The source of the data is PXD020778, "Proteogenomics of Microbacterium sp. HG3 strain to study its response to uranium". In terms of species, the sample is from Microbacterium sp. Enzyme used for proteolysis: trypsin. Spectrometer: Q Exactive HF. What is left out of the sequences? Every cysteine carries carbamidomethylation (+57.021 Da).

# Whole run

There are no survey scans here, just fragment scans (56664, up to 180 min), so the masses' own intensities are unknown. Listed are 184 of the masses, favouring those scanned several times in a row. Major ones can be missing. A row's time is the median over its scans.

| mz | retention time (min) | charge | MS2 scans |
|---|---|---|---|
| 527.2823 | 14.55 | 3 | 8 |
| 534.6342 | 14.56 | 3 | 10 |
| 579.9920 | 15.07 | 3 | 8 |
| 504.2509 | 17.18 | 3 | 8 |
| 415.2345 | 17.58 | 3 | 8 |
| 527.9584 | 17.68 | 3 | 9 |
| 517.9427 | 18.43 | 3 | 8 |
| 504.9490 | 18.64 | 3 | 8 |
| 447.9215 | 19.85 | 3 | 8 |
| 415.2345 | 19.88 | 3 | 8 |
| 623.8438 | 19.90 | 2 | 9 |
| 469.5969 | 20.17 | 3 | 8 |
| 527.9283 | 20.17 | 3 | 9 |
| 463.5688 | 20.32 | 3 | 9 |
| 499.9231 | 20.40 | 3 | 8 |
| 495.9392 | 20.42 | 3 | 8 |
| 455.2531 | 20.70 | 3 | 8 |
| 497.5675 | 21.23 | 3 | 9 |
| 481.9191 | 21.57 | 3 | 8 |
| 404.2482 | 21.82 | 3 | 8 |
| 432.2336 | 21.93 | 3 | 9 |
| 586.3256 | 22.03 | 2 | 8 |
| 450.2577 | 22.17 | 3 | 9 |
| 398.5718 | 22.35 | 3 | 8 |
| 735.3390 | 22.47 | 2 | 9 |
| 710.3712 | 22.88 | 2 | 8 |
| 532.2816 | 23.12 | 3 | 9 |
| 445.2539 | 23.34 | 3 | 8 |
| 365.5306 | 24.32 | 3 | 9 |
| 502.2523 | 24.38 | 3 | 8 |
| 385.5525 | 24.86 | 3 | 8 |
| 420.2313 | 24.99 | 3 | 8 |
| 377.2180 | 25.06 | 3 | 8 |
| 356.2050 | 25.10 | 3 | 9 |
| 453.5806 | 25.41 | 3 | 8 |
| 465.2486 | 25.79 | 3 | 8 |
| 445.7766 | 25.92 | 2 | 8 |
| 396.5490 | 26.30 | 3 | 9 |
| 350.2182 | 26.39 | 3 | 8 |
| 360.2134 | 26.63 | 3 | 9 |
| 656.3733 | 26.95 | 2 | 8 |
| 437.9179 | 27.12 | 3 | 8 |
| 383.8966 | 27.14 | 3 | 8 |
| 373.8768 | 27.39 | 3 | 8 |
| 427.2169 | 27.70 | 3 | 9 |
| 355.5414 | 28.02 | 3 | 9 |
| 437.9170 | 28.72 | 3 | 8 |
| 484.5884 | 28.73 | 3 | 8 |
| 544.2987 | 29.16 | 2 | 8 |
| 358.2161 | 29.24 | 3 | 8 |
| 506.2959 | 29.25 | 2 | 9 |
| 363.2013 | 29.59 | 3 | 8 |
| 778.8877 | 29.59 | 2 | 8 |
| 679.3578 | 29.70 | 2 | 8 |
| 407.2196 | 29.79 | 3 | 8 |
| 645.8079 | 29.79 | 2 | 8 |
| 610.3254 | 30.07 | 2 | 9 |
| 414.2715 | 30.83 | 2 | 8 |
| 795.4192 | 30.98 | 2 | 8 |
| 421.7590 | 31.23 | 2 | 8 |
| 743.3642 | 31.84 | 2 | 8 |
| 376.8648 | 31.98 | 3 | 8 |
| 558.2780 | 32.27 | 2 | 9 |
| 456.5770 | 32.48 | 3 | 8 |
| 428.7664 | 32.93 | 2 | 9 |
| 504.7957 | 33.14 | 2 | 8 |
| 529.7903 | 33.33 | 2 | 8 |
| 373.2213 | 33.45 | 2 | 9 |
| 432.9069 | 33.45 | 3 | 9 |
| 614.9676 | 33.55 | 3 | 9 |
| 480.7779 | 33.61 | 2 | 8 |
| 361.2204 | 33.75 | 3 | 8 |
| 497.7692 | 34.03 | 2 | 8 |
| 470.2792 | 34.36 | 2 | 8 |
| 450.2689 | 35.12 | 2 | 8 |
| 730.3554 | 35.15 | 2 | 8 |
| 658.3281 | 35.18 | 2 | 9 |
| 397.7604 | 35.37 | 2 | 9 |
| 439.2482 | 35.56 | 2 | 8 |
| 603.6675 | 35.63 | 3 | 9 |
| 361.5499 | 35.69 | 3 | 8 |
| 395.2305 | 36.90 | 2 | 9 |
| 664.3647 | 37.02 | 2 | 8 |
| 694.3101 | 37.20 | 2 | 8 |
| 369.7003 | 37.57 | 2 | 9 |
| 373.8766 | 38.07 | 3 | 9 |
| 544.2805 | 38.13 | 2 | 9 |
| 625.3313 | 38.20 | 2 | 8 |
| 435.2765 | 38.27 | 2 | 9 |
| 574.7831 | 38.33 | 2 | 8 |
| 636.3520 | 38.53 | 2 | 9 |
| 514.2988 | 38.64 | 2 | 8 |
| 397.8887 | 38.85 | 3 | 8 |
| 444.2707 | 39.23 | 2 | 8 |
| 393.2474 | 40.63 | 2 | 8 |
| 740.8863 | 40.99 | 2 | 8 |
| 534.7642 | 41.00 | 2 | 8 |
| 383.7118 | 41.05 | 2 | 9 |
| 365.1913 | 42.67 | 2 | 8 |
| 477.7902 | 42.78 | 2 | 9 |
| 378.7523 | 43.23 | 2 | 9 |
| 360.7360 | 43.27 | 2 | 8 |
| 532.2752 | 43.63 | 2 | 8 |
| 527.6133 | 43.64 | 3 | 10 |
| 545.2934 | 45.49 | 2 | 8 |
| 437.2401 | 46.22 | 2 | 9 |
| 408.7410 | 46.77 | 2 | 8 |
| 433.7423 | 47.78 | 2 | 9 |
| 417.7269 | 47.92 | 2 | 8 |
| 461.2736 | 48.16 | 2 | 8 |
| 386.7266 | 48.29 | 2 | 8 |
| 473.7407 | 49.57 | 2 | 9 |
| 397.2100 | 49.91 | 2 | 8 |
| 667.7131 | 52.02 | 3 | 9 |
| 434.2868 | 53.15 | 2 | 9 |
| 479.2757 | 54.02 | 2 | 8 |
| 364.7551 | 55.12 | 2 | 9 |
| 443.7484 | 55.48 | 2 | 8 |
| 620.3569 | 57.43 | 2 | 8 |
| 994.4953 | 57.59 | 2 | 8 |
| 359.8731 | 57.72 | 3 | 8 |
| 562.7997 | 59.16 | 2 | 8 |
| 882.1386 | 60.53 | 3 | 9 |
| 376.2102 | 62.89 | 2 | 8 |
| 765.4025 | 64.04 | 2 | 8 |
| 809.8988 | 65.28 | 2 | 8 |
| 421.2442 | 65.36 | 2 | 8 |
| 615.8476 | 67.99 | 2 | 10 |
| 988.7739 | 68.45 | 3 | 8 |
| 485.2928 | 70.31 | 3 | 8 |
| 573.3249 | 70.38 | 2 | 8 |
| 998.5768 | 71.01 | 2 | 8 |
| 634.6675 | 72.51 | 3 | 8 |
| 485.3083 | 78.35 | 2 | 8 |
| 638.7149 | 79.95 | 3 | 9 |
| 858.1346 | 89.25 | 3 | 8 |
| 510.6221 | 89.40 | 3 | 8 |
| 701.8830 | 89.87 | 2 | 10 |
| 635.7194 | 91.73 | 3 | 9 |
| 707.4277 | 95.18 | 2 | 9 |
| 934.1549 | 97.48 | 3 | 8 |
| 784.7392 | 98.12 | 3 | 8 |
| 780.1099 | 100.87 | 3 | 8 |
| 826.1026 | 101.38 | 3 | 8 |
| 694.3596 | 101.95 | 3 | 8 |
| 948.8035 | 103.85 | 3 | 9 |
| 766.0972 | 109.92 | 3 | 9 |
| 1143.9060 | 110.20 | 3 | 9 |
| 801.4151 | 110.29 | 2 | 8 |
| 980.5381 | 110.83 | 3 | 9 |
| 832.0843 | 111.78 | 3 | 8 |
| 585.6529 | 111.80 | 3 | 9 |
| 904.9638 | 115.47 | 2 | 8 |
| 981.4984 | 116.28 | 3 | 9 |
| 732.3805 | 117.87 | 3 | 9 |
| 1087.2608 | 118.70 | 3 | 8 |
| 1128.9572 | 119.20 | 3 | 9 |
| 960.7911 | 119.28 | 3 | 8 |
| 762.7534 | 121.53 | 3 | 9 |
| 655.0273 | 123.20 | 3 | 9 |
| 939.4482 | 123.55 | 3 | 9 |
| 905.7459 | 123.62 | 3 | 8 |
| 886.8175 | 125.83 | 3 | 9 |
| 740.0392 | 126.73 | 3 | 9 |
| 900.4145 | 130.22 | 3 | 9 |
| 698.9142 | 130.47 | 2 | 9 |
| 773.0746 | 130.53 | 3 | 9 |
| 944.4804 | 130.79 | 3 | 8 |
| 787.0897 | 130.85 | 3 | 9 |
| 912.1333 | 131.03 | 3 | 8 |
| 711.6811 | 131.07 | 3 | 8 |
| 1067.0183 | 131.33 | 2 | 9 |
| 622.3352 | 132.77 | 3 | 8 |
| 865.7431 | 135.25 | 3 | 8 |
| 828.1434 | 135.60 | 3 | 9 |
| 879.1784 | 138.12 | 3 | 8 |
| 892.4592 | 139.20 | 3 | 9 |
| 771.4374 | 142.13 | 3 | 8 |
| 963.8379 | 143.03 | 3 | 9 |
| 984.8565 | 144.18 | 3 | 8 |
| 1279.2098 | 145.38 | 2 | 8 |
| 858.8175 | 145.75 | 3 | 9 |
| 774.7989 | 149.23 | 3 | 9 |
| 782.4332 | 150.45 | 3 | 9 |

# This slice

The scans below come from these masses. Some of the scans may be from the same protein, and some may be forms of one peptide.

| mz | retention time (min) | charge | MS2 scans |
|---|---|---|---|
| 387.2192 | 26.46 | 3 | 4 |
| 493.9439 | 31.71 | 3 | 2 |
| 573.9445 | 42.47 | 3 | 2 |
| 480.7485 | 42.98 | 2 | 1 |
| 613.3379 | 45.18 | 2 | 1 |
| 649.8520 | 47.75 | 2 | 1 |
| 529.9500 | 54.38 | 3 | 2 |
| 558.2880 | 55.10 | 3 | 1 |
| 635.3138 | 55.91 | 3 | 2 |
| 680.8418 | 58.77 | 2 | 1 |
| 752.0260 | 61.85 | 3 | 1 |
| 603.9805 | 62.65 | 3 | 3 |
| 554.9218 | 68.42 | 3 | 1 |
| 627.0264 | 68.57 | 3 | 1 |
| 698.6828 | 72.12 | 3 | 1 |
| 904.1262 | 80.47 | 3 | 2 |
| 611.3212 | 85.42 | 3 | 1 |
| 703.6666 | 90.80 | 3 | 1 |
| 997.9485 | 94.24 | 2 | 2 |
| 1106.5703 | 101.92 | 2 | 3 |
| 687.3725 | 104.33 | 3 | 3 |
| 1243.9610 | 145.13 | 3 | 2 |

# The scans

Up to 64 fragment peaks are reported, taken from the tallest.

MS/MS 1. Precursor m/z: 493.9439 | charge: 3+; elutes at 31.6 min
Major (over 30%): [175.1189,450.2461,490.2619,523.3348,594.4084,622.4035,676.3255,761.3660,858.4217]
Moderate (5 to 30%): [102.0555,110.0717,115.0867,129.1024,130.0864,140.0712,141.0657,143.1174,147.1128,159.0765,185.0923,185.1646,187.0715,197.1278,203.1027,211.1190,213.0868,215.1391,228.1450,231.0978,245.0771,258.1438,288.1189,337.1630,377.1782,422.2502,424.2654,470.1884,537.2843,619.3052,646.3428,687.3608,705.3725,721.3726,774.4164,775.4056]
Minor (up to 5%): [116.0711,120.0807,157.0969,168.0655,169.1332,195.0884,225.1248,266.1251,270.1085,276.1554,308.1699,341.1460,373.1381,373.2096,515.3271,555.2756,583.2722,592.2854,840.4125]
Fragment annotation:
y_1 +K	147.11
y_2 +E	276.16
y_6	646.34
y_7 +N(+0.98)	761.37
y_8 +P	858.42
b_2 +AR	228.15
b_4 +PV	424.27
b_5 +V	523.33
b_6 +V	622.40
y_1-H2O	129.10
y_1-NH3	130.09
y_2-H2O	258.14
y_8-H2O	840.41
b_2-NH3	211.12
b_3-NH3	308.17
b_11-H2O^2	537.28
a_6	594.41
int. PN(+0.98)G	270.11
int. PN(+0.98)GA	341.15
int. N(+0.98)GAE	373.14
int. PN(+0.98)GAE	470.19
int. PN(+0.98)GAEL	583.27
imm(E)	102.06
Shortlist: {"ARPVVVPN(+0.98)GAELEK": 0.99}

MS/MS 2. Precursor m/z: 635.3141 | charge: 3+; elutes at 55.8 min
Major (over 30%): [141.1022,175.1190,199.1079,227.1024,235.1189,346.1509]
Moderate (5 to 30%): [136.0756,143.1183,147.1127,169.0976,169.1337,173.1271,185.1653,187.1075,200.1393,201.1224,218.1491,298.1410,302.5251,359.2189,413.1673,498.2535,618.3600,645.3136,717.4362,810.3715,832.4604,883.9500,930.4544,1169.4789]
Fragment annotation:
y_1 +R	175.12
y_5	618.36
y_6 +V	717.44
y_6^2	359.22
y_7 +D	832.46
y_15^2	883.95
b_2 +HP	235.12
b_7	810.37
y_8-NH3	930.45
b_3-H2O	346.15
b_10-H2O	1169.48
int. VS-H2O	169.10
int. VT-CO	173.13
int. VS	187.11
int. PE-CO	199.11
int. VT	201.12
int. PE	227.10
int. PEA	298.14
int. PEAD	413.17
Shortlist: {"HPEADIFFDDVTVSRR": 0.65, "HPEADLFFDDVTVSRR": 0.25}
From: FHA domain-containing protein (NMQ05_07060, A0ACD4B9E2, Microbacterium maritypicum)

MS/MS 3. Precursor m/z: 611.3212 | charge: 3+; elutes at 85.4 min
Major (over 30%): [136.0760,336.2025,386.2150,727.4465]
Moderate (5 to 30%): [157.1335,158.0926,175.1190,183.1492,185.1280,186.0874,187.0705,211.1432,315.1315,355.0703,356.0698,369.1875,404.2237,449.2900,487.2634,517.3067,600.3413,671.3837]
Fragment annotation:
y_1 +R	175.12
y_4 +ASA	404.22
y_5 +I	517.31
y_7 +PL	727.45
b_2 +NA	186.09
b_3 +E	315.13
y_4-H2O	386.22
a_2	158.09
int. AL-CO	157.13
int. LP-CO	183.15
int. AL	185.13
int. LP	211.14
imm(Y)	136.08
Shortlist: {"NAEVDGTAYALPLIASAR": 0.90}
From: Solute-binding protein (MLI01_00560, A0A4Y4B0A1, Microbacterium maritypicum)

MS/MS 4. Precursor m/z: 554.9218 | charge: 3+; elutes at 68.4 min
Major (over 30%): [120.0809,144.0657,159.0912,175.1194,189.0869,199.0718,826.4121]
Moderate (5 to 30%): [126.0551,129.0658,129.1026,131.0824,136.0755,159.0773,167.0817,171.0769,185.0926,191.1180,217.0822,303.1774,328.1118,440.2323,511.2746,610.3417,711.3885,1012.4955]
Fragment annotation:
y_1 +R	175.12
y_2 +Q	303.18
y_3 +H	440.23
y_4 +A	511.27
y_5 +V	610.34
y_6 +T	711.39
y_7 +D	826.41
y_8 +W	1012.50
b_2 +DT	217.08
b_2-H2O	199.07
b_3-H2O	328.11
a_2	189.09
int. SA-CO	131.08
int. SA	159.08
imm(F)	120.08
imm(W)	159.09
Shortlist: {"DTESAFWDTVAHQR": 0.99}

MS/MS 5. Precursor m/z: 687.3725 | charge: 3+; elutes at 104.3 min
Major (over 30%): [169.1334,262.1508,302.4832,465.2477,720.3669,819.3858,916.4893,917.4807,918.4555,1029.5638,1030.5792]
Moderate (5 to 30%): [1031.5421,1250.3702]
Fragment annotation:
y_2 +SR	262.15
y_7	819.39
y_8 +V	918.46
y_9 +L	1031.54
b_4	465.25
b_7 +PTG	720.37
b_9 +PV	916.49
b_10 +L	1029.56
Shortlist: {"HLDVPTGPVLLVDDLVDSR": 0.90}

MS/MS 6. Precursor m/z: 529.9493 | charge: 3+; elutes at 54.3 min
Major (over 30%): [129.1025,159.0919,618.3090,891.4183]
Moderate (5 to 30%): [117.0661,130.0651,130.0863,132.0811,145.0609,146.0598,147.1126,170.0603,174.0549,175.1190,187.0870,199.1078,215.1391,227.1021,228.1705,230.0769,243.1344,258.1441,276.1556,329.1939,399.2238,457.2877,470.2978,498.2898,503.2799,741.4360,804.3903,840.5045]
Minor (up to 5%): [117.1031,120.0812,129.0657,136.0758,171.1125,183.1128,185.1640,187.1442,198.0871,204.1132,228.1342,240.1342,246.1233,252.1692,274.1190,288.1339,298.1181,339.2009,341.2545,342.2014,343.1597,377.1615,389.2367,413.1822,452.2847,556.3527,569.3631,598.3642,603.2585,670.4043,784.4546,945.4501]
Fragment annotation:
y_1 +K	147.11
y_2 +E	276.16
y_3 +L	389.24
y_4 +N	503.28
y_5 +D	618.31
y_6 +W	804.39
y_7 +S	891.42
b_2 +VK	228.17
b_3 +L	341.25
b_4 +E	470.30
b_5 +V	569.36
b_7 +QS	784.45
y_1-H2O	129.10
y_1-NH3	130.09
y_2-H2O	258.14
b_4-H2O	452.28
int. LEV	342.20
int. DNL	343.16
imm(W)	159.09
Shortlist: {"VKLEVQSWDNLEK": 0.99}
From: Solute-binding protein (MLI01_00560, A0A4Y4B0A1, Microbacterium maritypicum)

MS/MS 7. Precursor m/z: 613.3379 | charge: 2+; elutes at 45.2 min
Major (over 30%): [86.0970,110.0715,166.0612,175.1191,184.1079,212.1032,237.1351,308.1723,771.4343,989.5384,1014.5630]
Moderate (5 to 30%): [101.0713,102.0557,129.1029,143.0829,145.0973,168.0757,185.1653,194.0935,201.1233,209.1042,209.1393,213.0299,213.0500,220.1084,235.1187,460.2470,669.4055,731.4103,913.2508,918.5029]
Fragment annotation:
y_1 +R	175.12
y_4 +GID	460.25
y_7 +PLT	771.43
y_8 +F	918.50
y_9 +A	989.54
b_2 +VH	237.14
b_3 +A	308.17
a_2	209.14
int. HA	209.10
imm(L/I)	86.10
imm(H)	110.07
Shortlist: {"VHAFPLTGIDR": 0.99}

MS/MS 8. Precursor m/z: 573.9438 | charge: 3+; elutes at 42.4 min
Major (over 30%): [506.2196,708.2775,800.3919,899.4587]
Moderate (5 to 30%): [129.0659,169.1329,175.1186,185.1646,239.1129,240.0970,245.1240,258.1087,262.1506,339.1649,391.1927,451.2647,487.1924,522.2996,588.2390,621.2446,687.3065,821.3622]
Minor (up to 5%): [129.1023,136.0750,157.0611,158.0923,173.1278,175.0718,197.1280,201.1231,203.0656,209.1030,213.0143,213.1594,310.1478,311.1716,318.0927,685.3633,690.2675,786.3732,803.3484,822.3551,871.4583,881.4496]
Fragment annotation:
y_1 +R	175.12
y_2 +S	262.15
y_3 +E	391.19
y_4 +D	506.22
y_5 +D	621.24
y_6 +S	708.28
y_7 +L	821.36
b_2 +LV	213.16
b_4 +TH	451.26
b_5 +A	522.30
b_6 +Y	685.36
b_7 +D	800.39
b_8 +V	899.46
y_1-NH3	158.09
y_2-NH3	245.12
y_6-H2O	690.27
y_7-H2O	803.35
b_8-H2O	881.45
a_2	185.16
int. VT-CO	173.13
int. SD-CO	175.07
int. VT	201.12
int. SD	203.07
int. HA	209.10
int. TH	239.11
int. THA	310.15
int. SDD	318.09
int. HAYD	487.19
imm(Y)	136.08
Shortlist: {"LVTHAYDVLSDDESR": 0.99}

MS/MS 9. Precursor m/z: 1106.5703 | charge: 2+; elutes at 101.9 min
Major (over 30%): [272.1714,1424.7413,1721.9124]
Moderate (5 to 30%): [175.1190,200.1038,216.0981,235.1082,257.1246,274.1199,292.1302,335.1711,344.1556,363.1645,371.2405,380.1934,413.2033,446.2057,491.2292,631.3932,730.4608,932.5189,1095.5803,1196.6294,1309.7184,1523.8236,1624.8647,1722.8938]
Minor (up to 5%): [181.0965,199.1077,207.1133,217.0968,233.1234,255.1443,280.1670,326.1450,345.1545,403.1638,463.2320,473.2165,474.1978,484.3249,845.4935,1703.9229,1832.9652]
Fragment annotation:
y_1 +R	175.12
y_2 +P	272.17
y_3 +V	371.24
y_4 +L	484.32
y_5 +F	631.39
y_6 +V	730.46
y_7 +D	845.49
y_8 +S	932.52
y_9 +Y	1095.58
y_10 +T	1196.63
y_11 +L	1309.72
y_12 +D	1424.74
y_13 +V	1523.82
y_14 +T	1624.86
y_15 +P	1721.91
b_2 +FS	235.11
b_3 +G	292.13
b_4 +A	363.16
b_5 +Q	491.23
y_2-NH3	255.14
y_16-NH3	1832.97
b_2-H2O	217.10
b_3-H2O	274.12
b_4-H2O	345.15
b_5-H2O	473.22
b_5-NH3	474.20
a_2	207.11
a_4	335.17
a_5	463.23
int. PT-H2O	181.10
int. PT	199.11
int. AQ	200.10
int. SGA	216.10
int. GAQ	257.12
int. SGAQ	344.16
int. PTVD	413.20
Shortlist: {"FSGAQPTVDLTYSDVFLVPR": 0.99}

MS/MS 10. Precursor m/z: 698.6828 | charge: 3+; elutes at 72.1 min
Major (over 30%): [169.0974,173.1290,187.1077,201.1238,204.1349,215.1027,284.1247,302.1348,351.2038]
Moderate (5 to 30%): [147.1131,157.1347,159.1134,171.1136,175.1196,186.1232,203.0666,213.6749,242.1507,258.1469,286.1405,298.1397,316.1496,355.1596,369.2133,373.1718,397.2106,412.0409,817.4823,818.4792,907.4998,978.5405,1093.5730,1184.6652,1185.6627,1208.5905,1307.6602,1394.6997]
Fragment annotation: no ion series assigned
Shortlist: unknown

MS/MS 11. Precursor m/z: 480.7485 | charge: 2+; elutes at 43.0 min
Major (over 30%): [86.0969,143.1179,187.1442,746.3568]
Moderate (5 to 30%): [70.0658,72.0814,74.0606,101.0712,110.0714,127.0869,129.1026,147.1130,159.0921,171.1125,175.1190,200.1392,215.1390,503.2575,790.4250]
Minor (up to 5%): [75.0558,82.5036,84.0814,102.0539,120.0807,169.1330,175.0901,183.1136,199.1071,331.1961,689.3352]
Fragment annotation:
y_1 +R	175.12
y_4 +NVD	503.26
y_5 +W	689.34
y_6 +G	746.36
b_2 +TL	215.14
a_1	74.06
a_2	187.14
int. LG-CO	143.12
int. LG	171.11
imm(V)	72.08
imm(L/I)	86.10
imm(W)	159.09
Shortlist: {"TLGWNVDR": 0.99}
From: Methyltransferase (PWF71_05640, A0AAJ6AQS0, Microbacterium maritypicum)

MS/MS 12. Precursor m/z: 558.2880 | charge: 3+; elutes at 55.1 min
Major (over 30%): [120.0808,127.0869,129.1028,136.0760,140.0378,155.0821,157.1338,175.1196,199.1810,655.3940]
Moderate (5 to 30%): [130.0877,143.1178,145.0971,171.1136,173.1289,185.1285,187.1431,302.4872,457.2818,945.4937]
Fragment annotation: no ion series assigned
Shortlist: not identified

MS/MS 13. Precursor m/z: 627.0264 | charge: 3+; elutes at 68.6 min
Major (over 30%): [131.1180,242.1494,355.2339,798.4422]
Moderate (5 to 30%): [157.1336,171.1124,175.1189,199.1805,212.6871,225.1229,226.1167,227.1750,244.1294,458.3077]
Fragment annotation:
y_1 +R	175.12
y_4 +AVL	458.31
y_7 +PQD	798.44
b_2 +LQ	242.15
b_3 +L	355.23
b_2-NH3	225.12
int. LG	171.11
int. LL-CO	199.18
int. PQ	226.12
int. LL	227.18
int. DK	244.13
Shortlist: {"LQLLLGAEDKPQDAVLR": 0.90}

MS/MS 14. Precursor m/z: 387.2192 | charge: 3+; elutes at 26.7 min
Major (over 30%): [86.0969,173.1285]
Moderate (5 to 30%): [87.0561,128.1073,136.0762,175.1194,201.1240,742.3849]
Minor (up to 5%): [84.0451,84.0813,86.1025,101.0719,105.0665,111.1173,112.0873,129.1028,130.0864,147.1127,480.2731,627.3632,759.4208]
Fragment annotation:
y_1 +R	175.12
y_6	759.42
y_8^2 +TV	480.27
b_2 +SI	201.12
y_5-NH3	627.36
y_6-NH3	742.38
a_2	173.13
imm(E-H2O)	84.05
imm(L/I)	86.10
imm(R-NH3)	112.09
Shortlist: {"SITVDAIRER": 0.90}

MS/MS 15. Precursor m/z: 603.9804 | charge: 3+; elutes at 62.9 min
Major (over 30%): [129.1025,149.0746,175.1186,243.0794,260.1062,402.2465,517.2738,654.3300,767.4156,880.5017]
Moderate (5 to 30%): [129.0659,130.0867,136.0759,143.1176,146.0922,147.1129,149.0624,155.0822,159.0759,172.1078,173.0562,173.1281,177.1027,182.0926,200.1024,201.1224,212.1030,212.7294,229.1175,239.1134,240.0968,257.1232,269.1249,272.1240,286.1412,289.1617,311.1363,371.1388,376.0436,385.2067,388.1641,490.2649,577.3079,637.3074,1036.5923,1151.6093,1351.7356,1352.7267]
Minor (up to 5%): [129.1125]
Fragment annotation:
y_1 +R	175.12
y_2 +N	289.16
y_3 +I	402.25
y_4 +D	517.27
y_5 +H	654.33
y_6 +I	767.42
y_7 +L	880.50
y_9 +GV	1036.59
y_10 +D	1151.61
y_12 +SL	1351.74
b_2 +MQ	260.11
b_3 +Q	388.16
y_5-NH3	637.31
b_2-NH3	243.08
b_3-NH3	371.14
int. AS	159.08
int. QA-CO	172.11
int. DG	173.06
int. SL-CO	173.13
int. QA	200.10
int. SL	201.12
int. LD	229.12
int. QQ	257.12
int. DGV	272.12
int. LDG	286.14
int. LDGV	385.21
imm(R)	129.11
Shortlist: {"MQQASLDGVLIHDINR": 0.99}

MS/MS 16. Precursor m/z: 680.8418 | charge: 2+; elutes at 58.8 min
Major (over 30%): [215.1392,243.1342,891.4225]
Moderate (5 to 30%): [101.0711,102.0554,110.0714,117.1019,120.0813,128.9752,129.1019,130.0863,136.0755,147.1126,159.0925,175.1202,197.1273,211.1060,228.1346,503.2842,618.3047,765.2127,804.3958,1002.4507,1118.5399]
Compared with scan 6, the neutral mass is about 227.16 Da lighter. The peaks in common include that scan's y_1, y_4, y_5, y_6 and y_7. Moved by the same mass: that scan's b_4 to 243.13 (b_2 here).
Fragment annotation:
y_1 +K	147.11
y_4 +NLE	503.28
y_5 +D	618.30
y_6 +W	804.40
y_7 +S	891.42
y_9 +VQ	1118.54
b_2 +LE	243.13
y_1-H2O	129.10
y_1-NH3	130.09
y_8-NH3	1002.45
a_2	215.14
int. VQ	228.13
imm(Q)	101.07
imm(E)	102.06
imm(W)	159.09
Shortlist: {"LEVQSWDNLEK": 0.99}
From: Solute-binding protein (MLI01_00560, A0A4Y4B0A1, Microbacterium maritypicum)

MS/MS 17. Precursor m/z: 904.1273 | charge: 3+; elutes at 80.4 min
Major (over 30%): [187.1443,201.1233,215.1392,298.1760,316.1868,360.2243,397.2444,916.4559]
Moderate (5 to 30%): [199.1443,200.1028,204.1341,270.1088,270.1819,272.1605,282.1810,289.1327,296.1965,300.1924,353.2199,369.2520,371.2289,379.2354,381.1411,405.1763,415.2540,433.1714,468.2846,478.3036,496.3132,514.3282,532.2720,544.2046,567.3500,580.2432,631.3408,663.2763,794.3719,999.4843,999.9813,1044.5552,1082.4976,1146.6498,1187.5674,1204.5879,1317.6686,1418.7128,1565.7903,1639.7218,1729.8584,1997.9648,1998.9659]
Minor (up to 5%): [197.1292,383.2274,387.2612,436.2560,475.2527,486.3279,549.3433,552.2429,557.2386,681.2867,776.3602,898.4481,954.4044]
Fragment annotation:
y_2 +GK	204.13
y_4 +GV	360.22
y_5 +D	475.25
y_6 +G	532.27
y_7 +V	631.34
y_10 +PGM	916.46
y_11 +K	1044.56
y_12 +C	1204.59
y_13 +L	1317.67
y_14 +T	1418.71
y_15 +F	1565.79
y_19	1997.96
y_19^2	999.48
b_2 +TL	215.14
b_3 +T	316.19
b_4 +V	415.25
b_5 +V	514.33
y_12-NH3	1187.57
b_2-H2O	197.13
b_3-H2O	298.18
b_4-H2O	397.24
b_5-H2O	496.31
b_6-H2O	567.35
a_2	187.14
a_4	387.26
a_5	486.33
parent-NH3^3	898.45
int. VV	199.14
int. AQ	200.10
int. TV	201.12
int. PGD	270.11
int. VVA	270.18
int. TVV-H2O	282.18
int. CK	289.13
int. TVV	300.19
int. TVVA	371.23
int. PGDY	433.17
int. PGMVGD	557.24
int. PGDYF	580.24
int. PGDYFT	681.29
y_19^2 iso1	999.98
y_19 iso1	1998.97
Shortlist: {"TLTVVAQPGDYFTLCKPGMVGDGVGK": 0.99}

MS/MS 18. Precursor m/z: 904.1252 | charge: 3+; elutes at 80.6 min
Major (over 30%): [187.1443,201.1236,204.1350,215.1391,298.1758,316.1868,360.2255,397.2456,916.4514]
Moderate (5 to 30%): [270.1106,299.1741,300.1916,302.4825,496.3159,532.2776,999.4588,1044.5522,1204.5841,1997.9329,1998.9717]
Same precursor as scan 17 and at about the same time. The peaks in common include scan 17's b_3, y_2, y_4, y_6, y_10, y_11, y_12 and y_19.
Fragment annotation:
y_2 +GK	204.14
y_4 +GV	360.23
y_6 +GD	532.28
y_10	916.45
y_11 +K	1044.55
y_12 +C	1204.58
y_19	1997.93
b_2 +TL	215.14
b_3 +T	316.19
b_3-H2O	298.18
b_4-H2O	397.25
b_5-H2O	496.32
a_2	187.14
int. TV	201.12
int. PGD	270.11
int. VAQ	299.17
int. TVV	300.19
Shortlist: {"TLTVVAQPGDYFTLCKPGMVGDGVGK": 0.90}

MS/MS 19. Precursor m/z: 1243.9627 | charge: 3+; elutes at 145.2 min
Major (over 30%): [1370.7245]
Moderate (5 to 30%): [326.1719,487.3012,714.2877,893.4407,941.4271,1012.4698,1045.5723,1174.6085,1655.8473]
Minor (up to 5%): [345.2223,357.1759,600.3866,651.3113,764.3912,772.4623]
Fragment annotation:
y_3 +AVR	345.22
y_5 +AA	487.30
y_6 +I	600.39
y_8 +TA	772.46
y_11 +SDA	1045.57
y_12 +E	1174.61
y_14 +PV	1370.72
y_17 +DGL	1655.85
b_4	357.18
b_6 +FF	651.31
b_7 +L	764.39
b_8 +E	893.44
int. PVE	326.17
Shortlist: {"LAGDFFLEPDSALDDINAAVDGLPVESDATAIAAAVR": 0.90}

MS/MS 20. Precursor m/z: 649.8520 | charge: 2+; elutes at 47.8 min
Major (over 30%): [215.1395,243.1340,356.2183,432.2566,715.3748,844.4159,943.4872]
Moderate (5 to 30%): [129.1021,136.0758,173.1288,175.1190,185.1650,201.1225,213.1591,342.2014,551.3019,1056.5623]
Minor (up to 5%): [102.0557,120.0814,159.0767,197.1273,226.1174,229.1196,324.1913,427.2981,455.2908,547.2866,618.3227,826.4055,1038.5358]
Fragment annotation:
y_1 +R	175.12
y_4 +GTV	432.26
y_5 +D	547.29
y_6 +A	618.32
y_7 +P	715.37
y_8 +E	844.42
y_9 +V	943.49
y_10 +L	1056.56
b_2 +IE	243.13
b_3 +L	356.22
b_4 +V	455.29
y_8-H2O	826.41
a_2	215.14
int. GT	159.08
int. TV-CO	173.13
int. LV-CO	185.17
int. TV	201.12
int. LV	213.16
int. VE	229.12
int. ELV-H2O	324.19
int. ELV	342.20
imm(E)	102.06
Shortlist: {"IELVEPADGTVR": 0.99}
From: Methyltransferase (PWF71_05640, A0AAJ6AQS0, Microbacterium maritypicum)

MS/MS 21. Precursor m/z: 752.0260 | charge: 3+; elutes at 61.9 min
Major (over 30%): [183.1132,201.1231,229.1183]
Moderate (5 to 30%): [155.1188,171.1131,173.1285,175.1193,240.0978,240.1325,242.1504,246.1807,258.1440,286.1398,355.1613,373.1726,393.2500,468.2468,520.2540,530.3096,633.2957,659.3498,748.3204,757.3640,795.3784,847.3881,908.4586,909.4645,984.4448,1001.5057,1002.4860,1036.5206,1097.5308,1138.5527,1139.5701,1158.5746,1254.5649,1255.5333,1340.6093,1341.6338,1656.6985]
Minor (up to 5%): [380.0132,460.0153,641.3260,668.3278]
Fragment annotation:
y_2 +VK	246.18
y_3 +F	393.25
y_4 +H	530.31
y_5 +E	659.35
y_8 +NLD	1001.51
y_9 +H	1138.55
y_11 +SD	1340.61
b_2 +ID	229.12
b_5-H2O	468.25
a_2	201.12
int. LG	171.11
int. LGS-H2O	240.13
int. LGS	258.14
int. DLG	286.14
int. DLGS	373.17
Shortlist: {"IDLGSIDAESDHNLDEHFVK": 0.90}

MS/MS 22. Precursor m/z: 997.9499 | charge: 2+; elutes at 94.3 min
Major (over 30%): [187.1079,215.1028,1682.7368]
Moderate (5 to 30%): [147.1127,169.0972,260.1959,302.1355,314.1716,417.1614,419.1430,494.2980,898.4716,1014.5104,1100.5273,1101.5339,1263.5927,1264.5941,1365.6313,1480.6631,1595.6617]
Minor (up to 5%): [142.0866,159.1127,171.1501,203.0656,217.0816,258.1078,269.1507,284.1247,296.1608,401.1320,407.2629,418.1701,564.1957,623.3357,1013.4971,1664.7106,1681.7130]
Fragment annotation:
y_1 +K	147.11
y_2 +L	260.20
y_3 +F	407.26
y_4 +S	494.30
y_5 +E	623.34
y_7 +FQ	898.47
y_8 +D	1013.50
y_9 +S	1100.53
y_10 +Y	1263.59
y_14	1681.71
b_2 +DV	215.10
b_3 +V	314.17
y_14-NH3	1664.71
b_3-H2O	296.16
a_2	187.11
int. SD	203.07
int. DT	217.08
int. QE	258.11
int. VSD-H2O	284.12
int. VSD	302.14
int. VSDD	417.16
int. SDDT	419.14
y_9 iso1	1101.53
Shortlist: {"DVVSDDTYSDFQESFLK": 0.99}
From: Solute-binding protein (MLI01_00560, A0A4Y4B0A1, Microbacterium maritypicum)

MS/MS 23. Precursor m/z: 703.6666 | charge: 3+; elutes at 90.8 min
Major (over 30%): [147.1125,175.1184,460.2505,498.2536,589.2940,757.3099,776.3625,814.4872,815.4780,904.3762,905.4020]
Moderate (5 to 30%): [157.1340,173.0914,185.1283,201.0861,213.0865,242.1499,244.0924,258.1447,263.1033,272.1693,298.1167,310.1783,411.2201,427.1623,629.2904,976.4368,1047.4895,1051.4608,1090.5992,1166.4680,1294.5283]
Fragment annotation:
y_1 +R	175.12
y_2 +P	272.17
y_4 +TS	460.25
y_5 +E	589.29
b_7	757.31
b_8 +F	904.38
b_10 +FD	1166.47
b_11 +Q	1294.53
int. PD	213.09
int. DQ	244.09
int. DF	263.10
Shortlist: {"DGERSPDFFDQLIETSPR": 0.99}
Probable second peptide in the scan: LAGMTGTAETEAAEFMSTYK, 3+, precursor 703.66. Ions: y_1 147.11, b_2 185.13, b_3 242.15, y_3 411.22, y_4 498.25, y_5 629.29, y_6 776.36, y_7 905.40, y_8 976.44

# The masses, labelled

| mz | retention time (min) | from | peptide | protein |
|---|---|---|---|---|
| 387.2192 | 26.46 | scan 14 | SITVDAIRER | - |
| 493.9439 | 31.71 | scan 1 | ARPVVVPN(+0.98)GAELEK | - |
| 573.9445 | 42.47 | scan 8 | LVTHAYDVLSDDESR | - |
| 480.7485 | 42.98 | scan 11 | TLGWNVDR | Methyltransferase (A0AAJ6AQS0) |
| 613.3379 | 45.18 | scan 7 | VHAFPLTGIDR | - |
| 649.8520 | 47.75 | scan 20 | IELVEPADGTVR | Methyltransferase (A0AAJ6AQS0) |
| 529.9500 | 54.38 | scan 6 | VKLEVQSWDNLEK | Solute-binding protein (A0A4Y4B0A1) |
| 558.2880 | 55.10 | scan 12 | unknown | - |
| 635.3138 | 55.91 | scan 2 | HPEADIFFDDVTVSRR (I or L uncertain) | FHA domain-containing protein (A0ACD4B9E2) |
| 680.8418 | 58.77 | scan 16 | LEVQSWDNLEK | Solute-binding protein (A0A4Y4B0A1) |
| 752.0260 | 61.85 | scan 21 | IDLGSIDAESDHNLDEHFVK | - |
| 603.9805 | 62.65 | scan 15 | MQQASLDGVLIHDINR | - |
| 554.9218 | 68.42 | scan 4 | DTESAFWDTVAHQR | - |
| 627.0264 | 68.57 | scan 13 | LQLLLGAEDKPQDAVLR | - |
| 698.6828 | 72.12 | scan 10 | unknown | - |
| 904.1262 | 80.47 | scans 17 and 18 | TLTVVAQPGDYFTLCKPGMVGDGVGK | - |
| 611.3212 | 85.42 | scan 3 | NAEVDGTAYALPLIASAR | Solute-binding protein (A0A4Y4B0A1) |
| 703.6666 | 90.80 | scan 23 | DGERSPDFFDQLIETSPR | - |
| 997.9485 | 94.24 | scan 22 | DVVSDDTYSDFQESFLK | Solute-binding protein (A0A4Y4B0A1) |
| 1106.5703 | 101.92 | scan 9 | FSGAQPTVDLTYSDVFLVPR | - |
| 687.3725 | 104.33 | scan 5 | HLDVPTGPVLLVDDLVDSR | - |
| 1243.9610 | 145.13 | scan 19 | LAGDFFLEPDSALDDINAAVDGLPVESDATAIAAAVR | - |

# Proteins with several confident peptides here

- Scans 3, 6, 16 and 22: 4 peptides of Solute-binding protein (MLI01_00560, A0A4Y4B0A1, Microbacterium maritypicum). These scans cover residues 72-84 and 118-152 of its 414 residues.
- Scans 11 and 20: 2 peptides of Methyltransferase (PWF71_05640, A0AAJ6AQS0, Microbacterium maritypicum). These scans cover residues 194-205 and 386-393 of its 414 residues.